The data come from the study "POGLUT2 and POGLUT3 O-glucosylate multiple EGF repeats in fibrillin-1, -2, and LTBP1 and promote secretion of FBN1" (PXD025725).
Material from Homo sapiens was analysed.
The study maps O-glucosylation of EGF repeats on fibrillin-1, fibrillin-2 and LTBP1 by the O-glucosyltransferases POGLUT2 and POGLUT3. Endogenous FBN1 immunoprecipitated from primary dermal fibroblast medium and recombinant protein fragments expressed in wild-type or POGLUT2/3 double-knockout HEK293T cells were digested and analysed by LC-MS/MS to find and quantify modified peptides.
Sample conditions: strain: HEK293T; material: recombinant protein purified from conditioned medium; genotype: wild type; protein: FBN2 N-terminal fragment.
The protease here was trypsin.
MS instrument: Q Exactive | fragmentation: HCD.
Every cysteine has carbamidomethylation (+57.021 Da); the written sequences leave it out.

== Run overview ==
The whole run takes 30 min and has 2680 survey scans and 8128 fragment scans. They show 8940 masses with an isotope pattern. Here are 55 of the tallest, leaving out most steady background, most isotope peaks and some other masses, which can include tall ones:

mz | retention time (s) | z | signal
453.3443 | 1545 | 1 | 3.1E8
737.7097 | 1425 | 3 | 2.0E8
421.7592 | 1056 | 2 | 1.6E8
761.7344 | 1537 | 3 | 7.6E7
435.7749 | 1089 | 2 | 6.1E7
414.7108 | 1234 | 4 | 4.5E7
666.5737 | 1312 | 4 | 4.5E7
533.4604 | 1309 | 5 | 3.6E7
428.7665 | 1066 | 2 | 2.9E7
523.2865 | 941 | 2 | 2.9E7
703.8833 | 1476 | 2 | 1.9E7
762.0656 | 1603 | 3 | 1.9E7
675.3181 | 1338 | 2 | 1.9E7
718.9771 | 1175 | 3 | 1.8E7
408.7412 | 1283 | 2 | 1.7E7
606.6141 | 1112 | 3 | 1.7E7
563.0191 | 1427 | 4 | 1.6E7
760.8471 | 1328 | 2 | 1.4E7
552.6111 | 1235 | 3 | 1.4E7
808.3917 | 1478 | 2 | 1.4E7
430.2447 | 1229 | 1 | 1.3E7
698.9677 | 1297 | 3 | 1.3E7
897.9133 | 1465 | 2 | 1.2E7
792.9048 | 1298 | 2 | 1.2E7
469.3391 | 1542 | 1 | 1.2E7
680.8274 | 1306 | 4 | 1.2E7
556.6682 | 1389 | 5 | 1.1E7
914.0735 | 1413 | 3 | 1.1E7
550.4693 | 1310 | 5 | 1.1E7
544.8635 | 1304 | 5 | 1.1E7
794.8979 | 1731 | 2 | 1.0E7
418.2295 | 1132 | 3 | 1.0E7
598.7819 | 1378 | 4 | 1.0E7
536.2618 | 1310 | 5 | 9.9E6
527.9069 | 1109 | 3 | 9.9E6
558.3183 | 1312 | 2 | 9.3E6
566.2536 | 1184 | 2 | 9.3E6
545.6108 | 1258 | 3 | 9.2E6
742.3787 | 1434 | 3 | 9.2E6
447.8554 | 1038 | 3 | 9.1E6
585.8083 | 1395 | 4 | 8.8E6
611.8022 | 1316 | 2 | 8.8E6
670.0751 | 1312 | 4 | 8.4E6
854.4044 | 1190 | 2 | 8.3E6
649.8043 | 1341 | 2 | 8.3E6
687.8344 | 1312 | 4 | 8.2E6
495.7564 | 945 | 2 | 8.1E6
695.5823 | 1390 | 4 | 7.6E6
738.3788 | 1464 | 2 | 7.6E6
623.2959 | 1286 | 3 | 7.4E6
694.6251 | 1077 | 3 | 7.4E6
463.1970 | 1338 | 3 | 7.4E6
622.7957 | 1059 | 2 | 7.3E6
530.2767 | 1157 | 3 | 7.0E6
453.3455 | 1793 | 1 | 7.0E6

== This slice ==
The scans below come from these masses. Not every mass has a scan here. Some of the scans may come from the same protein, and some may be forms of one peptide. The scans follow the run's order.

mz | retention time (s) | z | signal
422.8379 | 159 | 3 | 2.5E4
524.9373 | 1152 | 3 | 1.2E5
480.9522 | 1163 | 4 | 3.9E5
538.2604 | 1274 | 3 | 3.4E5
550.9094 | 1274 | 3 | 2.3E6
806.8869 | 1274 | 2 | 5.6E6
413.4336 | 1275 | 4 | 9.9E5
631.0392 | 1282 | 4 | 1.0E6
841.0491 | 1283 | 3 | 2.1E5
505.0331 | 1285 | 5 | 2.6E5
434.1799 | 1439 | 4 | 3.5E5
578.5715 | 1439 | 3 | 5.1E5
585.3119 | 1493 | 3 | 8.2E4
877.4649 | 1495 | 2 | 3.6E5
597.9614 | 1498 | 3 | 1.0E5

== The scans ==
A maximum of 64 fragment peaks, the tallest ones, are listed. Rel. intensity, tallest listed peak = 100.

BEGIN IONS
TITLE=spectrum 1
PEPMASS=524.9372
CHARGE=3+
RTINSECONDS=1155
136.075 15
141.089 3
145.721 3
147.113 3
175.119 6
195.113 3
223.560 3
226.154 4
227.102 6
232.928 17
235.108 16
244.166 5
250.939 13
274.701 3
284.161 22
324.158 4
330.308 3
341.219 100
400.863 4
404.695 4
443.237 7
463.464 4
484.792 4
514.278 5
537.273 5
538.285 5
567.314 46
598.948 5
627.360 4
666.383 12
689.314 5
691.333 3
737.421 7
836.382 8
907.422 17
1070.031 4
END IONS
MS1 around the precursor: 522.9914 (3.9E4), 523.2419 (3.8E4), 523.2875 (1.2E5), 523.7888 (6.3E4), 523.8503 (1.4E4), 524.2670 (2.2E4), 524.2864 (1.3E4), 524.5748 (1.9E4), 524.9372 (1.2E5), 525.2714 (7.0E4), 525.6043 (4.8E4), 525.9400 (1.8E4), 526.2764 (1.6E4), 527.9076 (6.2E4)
Putative peptide: TDKTADGFAVPEPPK (confidence 0.99)
Source protein: ATP-dependent RNA helicase DDX42 (DDX42, Q86XP3)
Peak identities:
ion	m/z
y1+	147.113
internal PP	195.113
y2-H2O+	226.154
internal PE	227.102
y2+	244.166
y5++	284.161
internal PEP	324.158
y3+	341.219
y5+	567.314
y6+	666.383
b7+	689.314
y7+	737.421
b8+	836.382
b9+	907.422

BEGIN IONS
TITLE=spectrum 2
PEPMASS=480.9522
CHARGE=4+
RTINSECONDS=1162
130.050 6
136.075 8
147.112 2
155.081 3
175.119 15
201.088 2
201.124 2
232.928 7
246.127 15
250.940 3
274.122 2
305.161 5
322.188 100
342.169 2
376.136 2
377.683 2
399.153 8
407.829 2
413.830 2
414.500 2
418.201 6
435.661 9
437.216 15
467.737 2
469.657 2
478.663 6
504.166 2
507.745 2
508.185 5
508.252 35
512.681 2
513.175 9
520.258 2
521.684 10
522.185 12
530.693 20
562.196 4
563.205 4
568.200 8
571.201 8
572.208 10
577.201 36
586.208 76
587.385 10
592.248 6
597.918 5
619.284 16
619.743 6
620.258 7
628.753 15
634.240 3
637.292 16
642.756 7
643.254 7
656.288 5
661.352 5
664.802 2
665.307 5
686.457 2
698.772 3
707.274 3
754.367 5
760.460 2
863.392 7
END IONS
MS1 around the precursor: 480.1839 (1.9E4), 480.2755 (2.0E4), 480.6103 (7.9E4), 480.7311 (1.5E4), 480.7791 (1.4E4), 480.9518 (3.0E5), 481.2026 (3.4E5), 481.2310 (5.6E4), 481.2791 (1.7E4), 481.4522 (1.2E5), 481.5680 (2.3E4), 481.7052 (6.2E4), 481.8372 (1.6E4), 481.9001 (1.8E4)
Putative peptide: S(ph)GDHLHNDSQIEADFR (confidence 0.55); or SGDHLHNDS(ph)QIEADFR (confidence 0.35)
The doubt is over which residue is modified.
Source protein: DNA topoisomerase 1 (TOP1, P11387)
Peak identities, taking the likeliest candidate:
ion	m/z
y1+	175.119
internal EA	201.088
y2-NH3+	305.161
y2+	322.188
y3+	437.216
b8-H2O++	469.657
b8++	478.663
y4+	508.252
b9-H2O++	513.175
b9++	522.185
b10-H2O++	577.201
b10++	586.208
y5-H2O+	619.284
y5-NH3+	620.258
b11-NH3++	634.240
y5+	637.292
b11++	642.756
b11++ isotope	643.254
b12-NH3++	698.772
b12++	707.274

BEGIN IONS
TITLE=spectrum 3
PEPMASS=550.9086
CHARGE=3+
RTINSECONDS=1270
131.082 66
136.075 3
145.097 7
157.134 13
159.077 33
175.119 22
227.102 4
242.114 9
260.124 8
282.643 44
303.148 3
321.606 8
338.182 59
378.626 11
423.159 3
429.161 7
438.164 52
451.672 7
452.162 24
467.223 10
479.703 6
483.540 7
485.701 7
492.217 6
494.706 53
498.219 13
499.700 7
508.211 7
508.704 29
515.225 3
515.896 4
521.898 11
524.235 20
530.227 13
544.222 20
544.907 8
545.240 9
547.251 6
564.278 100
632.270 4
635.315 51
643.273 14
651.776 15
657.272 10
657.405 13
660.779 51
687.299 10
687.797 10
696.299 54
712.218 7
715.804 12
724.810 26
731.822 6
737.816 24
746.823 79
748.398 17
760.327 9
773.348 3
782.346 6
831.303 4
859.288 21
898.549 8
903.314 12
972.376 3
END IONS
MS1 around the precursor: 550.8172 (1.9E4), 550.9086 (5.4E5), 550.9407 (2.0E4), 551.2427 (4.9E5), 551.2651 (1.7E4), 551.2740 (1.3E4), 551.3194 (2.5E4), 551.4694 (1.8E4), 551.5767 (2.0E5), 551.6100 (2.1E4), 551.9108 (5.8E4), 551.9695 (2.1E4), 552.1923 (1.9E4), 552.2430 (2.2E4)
Putative peptide: SATAGSEGGFLAPEYR with a calcium ion in place of two protons (+37.947 Da) (unlocalised) (confidence 0.90)
Source protein: Fibrillin-2 (FBN2, P35556)
Peak identities:
ion	m/z
a2+	131.082
imm. Y	136.075
b2+	159.077
y1+	175.119
internal PE	227.102
b3-H2O+	242.114
b3+	260.124
y4++	282.643
y2+	338.182
y3+	467.223
y14+++	498.219
y15+++	521.898
p-H2O+++	544.907
p-H2O+++ isotope	545.240
y4-NH3+	547.251
y4+	564.278
y11++	632.270
y5+	635.315
y12-H2O++	651.776
y12++	660.779
y13-H2O++	687.299
y13-H2O++ isotope	687.797
y13++	696.299
y14-H2O++	737.816
y14++	746.823
y6+	748.398
y15++	782.346
b10+	903.314

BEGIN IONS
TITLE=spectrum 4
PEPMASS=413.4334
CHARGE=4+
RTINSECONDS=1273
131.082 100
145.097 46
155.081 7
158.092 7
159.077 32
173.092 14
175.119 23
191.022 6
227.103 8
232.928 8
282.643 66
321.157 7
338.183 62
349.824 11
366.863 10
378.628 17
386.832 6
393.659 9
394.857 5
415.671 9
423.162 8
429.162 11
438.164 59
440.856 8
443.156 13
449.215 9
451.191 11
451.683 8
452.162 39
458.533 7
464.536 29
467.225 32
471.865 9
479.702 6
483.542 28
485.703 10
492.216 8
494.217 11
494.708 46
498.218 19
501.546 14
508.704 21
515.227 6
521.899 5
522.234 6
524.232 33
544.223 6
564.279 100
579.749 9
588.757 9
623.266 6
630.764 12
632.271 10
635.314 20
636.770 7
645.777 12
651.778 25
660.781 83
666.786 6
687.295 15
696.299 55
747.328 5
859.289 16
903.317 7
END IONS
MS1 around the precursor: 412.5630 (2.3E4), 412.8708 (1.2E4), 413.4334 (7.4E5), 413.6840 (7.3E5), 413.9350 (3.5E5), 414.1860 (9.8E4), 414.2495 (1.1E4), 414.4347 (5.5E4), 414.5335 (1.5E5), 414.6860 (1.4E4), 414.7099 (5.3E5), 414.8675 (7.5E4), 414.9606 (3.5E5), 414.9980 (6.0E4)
The same neutral mass as scan 3, at another charge and at about the same time. The peaks in common include that scan's y2+, y3+, y4+, y4++, y5+, y11++, y12++ and y13++.
Putative peptide: SATAGSEGGFLAPEYR + a calcium ion in place of two protons (+37.947 Da) (site open) (confidence 0.90)
Source protein: Fibrillin-2 (FBN2, P35556)
Peak identities:
ion	m/z
a2+	131.082
internal AT-CO	145.097
internal AT-H2O	155.081
y1-NH3+	158.092
b2+	159.077
internal AT	173.092
y1+	175.119
internal PE	227.103
y4++	282.643
y2-NH3+	321.157
y2+	338.183
y3-H2O+	449.215
y3+	467.225
y4+	564.279
y10-H2O++	579.749
y10++	588.757
y11-H2O++	623.266
y11++	632.271
y5+	635.314
y12-H2O++	651.778
y12++	660.781
y13-H2O++	687.295
y13++	696.299
b10+	903.317

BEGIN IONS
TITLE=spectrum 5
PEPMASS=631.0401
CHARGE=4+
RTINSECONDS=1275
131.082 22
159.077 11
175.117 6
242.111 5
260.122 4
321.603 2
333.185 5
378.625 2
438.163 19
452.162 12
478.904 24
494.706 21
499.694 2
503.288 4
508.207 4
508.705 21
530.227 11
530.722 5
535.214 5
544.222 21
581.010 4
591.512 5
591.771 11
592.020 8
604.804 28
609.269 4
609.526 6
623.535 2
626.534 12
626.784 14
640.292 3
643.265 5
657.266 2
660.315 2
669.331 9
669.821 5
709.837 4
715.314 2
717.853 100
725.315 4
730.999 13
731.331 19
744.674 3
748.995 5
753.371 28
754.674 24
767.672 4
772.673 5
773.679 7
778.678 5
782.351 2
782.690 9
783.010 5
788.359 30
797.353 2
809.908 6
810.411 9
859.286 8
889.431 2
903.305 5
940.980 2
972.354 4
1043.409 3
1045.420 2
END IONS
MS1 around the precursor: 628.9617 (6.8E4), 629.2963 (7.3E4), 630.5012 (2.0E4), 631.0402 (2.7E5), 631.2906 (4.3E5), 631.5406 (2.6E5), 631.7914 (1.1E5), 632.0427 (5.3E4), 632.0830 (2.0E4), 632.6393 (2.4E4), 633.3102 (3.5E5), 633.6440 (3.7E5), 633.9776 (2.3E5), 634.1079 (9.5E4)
Compared with scan 4, this peptide measures about 870.43 Da heavier. Recurring here: that scan's b2+, b10+ and y1+. Shifted by that mass, divided by the ion's charge: that scan's y4++ to 717.853 (y13++ here).
Putative peptide: SATAGSEGGFLAPEYREEGAAVASR + a calcium ion in place of two protons (+37.947 Da) (site open) (confidence 0.90)
Source protein: Fibrillin-2 (FBN2, P35556)
Peak identities:
ion	m/z
a2+	131.082
b2+	159.077
y1+	175.117
b3-H2O+	242.111
b3+	260.122
y3+	333.185
y13+++	478.904
y5+	503.288
y11++	604.804
p-H2O++++	626.534
p-NH3++++	626.784
y12-H2O++	660.315
y12++	669.331
y13++	717.853
y21+++	730.999
y21+++ isotope	731.331
y14++	753.371
y22+++	754.674
y23+++	788.359
y15++	809.908
y15++ isotope	810.411
y9+	889.431
b10+	903.305

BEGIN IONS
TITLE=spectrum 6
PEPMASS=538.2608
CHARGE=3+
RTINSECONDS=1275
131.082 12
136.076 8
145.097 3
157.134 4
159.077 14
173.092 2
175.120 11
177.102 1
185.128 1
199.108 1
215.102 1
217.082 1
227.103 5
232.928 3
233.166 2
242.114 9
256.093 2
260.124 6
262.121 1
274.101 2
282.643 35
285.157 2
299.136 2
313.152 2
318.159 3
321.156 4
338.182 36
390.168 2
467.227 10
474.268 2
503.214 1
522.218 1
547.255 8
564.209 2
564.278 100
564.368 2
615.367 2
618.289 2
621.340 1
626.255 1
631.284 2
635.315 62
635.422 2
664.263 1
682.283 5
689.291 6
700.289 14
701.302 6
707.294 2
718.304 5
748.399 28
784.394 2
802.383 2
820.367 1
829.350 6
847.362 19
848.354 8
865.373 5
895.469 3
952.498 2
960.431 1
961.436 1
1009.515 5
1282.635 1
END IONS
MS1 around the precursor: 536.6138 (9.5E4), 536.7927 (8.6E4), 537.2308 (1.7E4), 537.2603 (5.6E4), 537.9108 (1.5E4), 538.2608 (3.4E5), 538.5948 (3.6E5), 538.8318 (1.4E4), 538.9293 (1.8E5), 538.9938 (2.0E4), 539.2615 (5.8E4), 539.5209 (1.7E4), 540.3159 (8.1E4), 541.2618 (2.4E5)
Compared with scan 3, this peptide measures about 37.94 Da lighter. Recurring here: scan 3's b3+, y1+, y2+, y3+, y4+, y4++, y5+ and y6+. Moved by the same mass: that scan's b10+ to 865.373.
Putative peptide: SATAGSEGGFLAPEYR (confidence 0.99)
Source protein: Fibrillin-2 (FBN2, P35556)
Peak identities:
ion	m/z
a2+	131.082
imm. Y	136.076
internal AT-CO	145.097
internal LA-CO	157.134
b2+	159.077
internal AT	173.092
y1+	175.120
internal LA	185.128
internal PE-CO	199.108
internal SE	217.082
internal PE	227.103
b3-H2O+	242.114
b3+	260.124
internal GGF	262.121
y4++	282.643
b4-H2O+	313.152
y5++	318.159
y2-NH3+	321.156
y2+	338.182
internal PEY	390.168
y3+	467.227
y4-NH3+	547.255
y4+	564.278
y5-NH3+	618.289
y5+	635.315
b9-H2O+	700.289
b9+	718.304
y6+	748.399
b10-H2O+	847.362
b10+	865.373
y7+	895.469
y8+	952.498
y9+	1009.515

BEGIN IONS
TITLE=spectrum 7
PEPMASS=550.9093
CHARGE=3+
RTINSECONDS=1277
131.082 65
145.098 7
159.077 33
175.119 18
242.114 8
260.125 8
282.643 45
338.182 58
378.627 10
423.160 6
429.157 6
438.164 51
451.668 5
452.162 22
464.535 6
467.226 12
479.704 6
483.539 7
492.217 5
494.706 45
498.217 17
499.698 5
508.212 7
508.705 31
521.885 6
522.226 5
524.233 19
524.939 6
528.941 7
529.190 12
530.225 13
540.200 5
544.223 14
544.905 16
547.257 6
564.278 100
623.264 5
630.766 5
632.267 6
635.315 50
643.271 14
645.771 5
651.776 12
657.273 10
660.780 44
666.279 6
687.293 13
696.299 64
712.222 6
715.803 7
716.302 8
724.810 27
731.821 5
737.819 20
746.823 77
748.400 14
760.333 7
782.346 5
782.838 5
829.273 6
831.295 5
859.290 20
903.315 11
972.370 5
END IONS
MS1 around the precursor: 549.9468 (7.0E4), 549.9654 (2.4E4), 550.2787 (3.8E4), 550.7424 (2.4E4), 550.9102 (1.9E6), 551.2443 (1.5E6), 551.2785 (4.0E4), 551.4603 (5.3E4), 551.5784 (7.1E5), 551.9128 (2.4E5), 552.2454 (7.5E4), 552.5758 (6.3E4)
Same neutral mass as scan 4, in a different charge state and at about the same time. Shared peaks include that scan's y2+, y3+, y4+, y4++, y5+, y11++, y12++ and y13++.
Putative peptide: SATAGSEGGFLAPEYR + a calcium ion in place of two protons (+37.947 Da) (site open) (confidence 0.90)
Source protein: Fibrillin-2 (FBN2, P35556)
Peak identities:
ion	m/z
a2+	131.082
b2+	159.077
y1+	175.119
b3-H2O+	242.114
b3+	260.125
y4++	282.643
y2+	338.182
y13+++	464.535
y3+	467.226
y14+++	498.217
p-H2O+++	544.905
y4-NH3+	547.257
y4+	564.278
y11-H2O++	623.264
y11++	632.267
y5+	635.315
y12-H2O++	651.776
y12++	660.780
y13-H2O++	687.293
y13++	696.299
y14-H2O++	737.819
y14++	746.823
y6+	748.400
y15++	782.346
b10+	903.315

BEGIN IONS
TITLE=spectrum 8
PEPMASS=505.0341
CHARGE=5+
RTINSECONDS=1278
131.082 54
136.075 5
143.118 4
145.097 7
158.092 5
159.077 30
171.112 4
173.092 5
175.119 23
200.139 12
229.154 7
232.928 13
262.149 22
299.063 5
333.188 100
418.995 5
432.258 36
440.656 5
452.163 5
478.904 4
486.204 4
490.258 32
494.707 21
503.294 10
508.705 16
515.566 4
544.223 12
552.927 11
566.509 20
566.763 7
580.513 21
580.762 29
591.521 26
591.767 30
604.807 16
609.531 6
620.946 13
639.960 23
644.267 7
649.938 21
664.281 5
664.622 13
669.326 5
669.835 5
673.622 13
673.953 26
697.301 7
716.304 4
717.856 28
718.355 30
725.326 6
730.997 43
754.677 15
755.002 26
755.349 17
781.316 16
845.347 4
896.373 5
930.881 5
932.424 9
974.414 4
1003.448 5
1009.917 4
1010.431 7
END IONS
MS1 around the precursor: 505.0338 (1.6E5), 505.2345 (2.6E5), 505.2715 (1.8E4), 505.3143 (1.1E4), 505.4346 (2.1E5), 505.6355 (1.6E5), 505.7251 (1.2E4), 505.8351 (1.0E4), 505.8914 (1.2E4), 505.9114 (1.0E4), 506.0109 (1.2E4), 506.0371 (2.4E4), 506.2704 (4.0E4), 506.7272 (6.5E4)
Putative peptide: no peptide assigned

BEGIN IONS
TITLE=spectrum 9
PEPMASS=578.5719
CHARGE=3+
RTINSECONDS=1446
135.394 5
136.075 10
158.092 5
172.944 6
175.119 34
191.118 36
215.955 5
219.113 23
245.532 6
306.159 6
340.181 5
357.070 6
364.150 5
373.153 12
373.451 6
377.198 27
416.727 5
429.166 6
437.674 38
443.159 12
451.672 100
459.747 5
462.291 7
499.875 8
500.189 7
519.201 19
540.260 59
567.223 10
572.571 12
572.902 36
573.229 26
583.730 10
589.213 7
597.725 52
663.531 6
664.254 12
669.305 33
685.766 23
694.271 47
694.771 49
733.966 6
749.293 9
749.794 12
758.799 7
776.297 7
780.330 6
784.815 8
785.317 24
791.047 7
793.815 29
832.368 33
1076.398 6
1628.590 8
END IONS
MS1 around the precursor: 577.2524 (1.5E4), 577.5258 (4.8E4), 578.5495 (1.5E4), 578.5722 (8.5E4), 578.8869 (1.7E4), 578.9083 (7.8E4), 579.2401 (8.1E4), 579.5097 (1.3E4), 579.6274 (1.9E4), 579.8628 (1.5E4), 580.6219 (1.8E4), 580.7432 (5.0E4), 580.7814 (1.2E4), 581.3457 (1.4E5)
Putative peptide: FAQPGSFEYEYAMR with a calcium ion in place of two protons (+37.947 Da) (unlocalised) (confidence 0.90)
Source protein: Non-POU domain-containing octamer-binding protein (NONO, Q15233)
Peak identities:
ion	m/z
imm. Y	136.075
y1-NH3+	158.092
y1+	175.119
a2+	191.118
b2+	219.113
y2+	306.159
internal EYA	364.150
y3+	377.198
y7++	500.189
y4+	540.260
p-H2O+++	572.571
p-NH3+++	572.902
y5+	669.305
y11-NH3++	685.766
y11++	694.271
y11++ isotope	694.771
y12-H2O++	749.293
y12-NH3++	749.794
y13-H2O++	784.815
y13++	793.815
y6+	832.368

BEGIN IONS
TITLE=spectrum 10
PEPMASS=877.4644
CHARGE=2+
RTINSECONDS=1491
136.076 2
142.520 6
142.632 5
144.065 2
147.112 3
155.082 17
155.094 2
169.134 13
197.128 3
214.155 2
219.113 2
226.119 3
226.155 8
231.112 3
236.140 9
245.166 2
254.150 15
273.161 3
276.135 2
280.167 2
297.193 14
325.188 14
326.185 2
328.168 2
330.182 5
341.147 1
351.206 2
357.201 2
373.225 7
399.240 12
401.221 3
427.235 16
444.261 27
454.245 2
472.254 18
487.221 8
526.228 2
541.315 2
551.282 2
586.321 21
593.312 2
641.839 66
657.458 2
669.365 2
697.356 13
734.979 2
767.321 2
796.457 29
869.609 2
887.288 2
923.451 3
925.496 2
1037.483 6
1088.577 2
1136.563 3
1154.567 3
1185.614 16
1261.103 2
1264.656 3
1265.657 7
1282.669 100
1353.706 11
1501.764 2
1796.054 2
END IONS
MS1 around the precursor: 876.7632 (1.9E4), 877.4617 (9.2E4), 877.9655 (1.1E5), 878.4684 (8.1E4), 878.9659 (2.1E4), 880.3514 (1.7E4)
Putative peptide: GPVFAPPYEPLPENVK (confidence 0.99)
Source protein: DNA topoisomerase 1 (TOP1, P11387)
Peak identities:
ion	m/z
imm. Y	136.076
y1+	147.112
b2+	155.082
internal PV-CO	169.134
internal PV	197.128
internal FA	219.113
a3+	226.155
b3-H2O+	236.140
b3+	254.150
internal PEN	341.147
a4+	373.225
b4+	401.221
a5+	444.261
b5-H2O+	454.245
b5+	472.254
internal PPYE	487.221
internal PLPEN	551.282
y5+	586.321
y10++	593.312
y11++	641.839
internal PPYEPL	697.356
y7+	796.457
y8+	925.496
y10+	1185.614
y11-H2O+	1264.656
b12+	1265.657
y11+	1282.669
y12+	1353.706

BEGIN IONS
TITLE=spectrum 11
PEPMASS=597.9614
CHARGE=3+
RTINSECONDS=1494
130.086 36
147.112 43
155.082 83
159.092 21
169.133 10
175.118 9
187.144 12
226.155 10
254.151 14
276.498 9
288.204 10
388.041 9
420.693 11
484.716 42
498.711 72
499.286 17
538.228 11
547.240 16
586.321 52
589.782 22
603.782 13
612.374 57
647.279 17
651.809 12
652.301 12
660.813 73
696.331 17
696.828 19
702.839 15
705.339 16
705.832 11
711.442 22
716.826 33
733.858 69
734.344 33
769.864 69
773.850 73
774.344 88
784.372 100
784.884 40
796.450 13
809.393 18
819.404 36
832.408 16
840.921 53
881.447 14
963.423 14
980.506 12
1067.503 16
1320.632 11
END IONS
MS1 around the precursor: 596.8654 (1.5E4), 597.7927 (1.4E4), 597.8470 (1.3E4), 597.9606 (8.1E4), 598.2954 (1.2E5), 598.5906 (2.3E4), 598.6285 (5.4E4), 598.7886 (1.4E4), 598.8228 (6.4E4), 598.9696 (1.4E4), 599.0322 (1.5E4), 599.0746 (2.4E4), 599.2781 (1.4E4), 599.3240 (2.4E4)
Putative peptide: GPVFAPPYEPLPENVK with a calcium ion in place of two protons (+37.947 Da) (unlocalised) (confidence 0.40)
Source protein: DNA topoisomerase 1 (TOP1, P11387), if the peptide is right
Peak identities:
ion	m/z
y1-NH3+	130.086
y1+	147.112
b2+	155.082
a3+	226.155
b3+	254.151
y5+	586.321
y11-H2O++	651.809
y11-NH3++	652.301
y11++	660.813
y12++	696.331
y12++ isotope	696.828
y13++	769.864
y7+	796.450
y14++	819.404
y11+	1320.632

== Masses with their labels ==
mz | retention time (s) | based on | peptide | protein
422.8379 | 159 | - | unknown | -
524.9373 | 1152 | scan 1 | TDKTADGFAVPEPPK | DDX42
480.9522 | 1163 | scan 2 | S(ph)GDHLHNDSQIEADFR (site uncertain) | TOP1
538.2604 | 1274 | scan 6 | SATAGSEGGFLAPEYR | FBN2
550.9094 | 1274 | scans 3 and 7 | SATAGSEGGFLAPEYR with a calcium ion in place of two protons (+37.947 Da); the site is not settled | FBN2
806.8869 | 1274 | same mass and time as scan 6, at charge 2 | SATAGSEGGFLAPEYR | FBN2
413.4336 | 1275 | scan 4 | SATAGSEGGFLAPEYR and a calcium ion in place of two protons (+37.947 Da), position not fixed by the fragments | FBN2
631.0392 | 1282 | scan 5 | SATAGSEGGFLAPEYREEGAAVASR + a calcium ion in place of two protons (+37.947 Da) (site open) | FBN2
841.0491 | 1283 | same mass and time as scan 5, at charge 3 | SATAGSEGGFLAPEYREEGAAVASR, carrying a calcium ion in place of two protons (+37.947 Da) at an undetermined site | FBN2
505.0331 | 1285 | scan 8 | unknown | -
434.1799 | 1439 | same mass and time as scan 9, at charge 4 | FAQPGSFEYEYAMR plus a calcium ion in place of two protons (+37.947 Da), site not determined | NONO
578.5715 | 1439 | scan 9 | FAQPGSFEYEYAMR and a calcium ion in place of two protons (+37.947 Da), position not fixed by the fragments | NONO
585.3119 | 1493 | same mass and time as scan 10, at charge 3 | GPVFAPPYEPLPENVK | TOP1
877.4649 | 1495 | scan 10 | GPVFAPPYEPLPENVK | TOP1
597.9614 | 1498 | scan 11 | GPVFAPPYEPLPENVK with a calcium ion in place of two protons (+37.947 Da) (unlocalised) (only a guess) | TOP1, if the peptide is right

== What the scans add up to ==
- Scans 2 and 10: 2 peptides of DNA topoisomerase 1 (TOP1, P11387). These scans cover residues 2-17 and 224-239 of its 765 residues. Scan 11 may belong here too.
- Scans 3, 4, 5, 6 and 7: 2 peptides of Fibrillin-2 (FBN2, P35556). These scans cover residues 49-73 of its 2912 residues.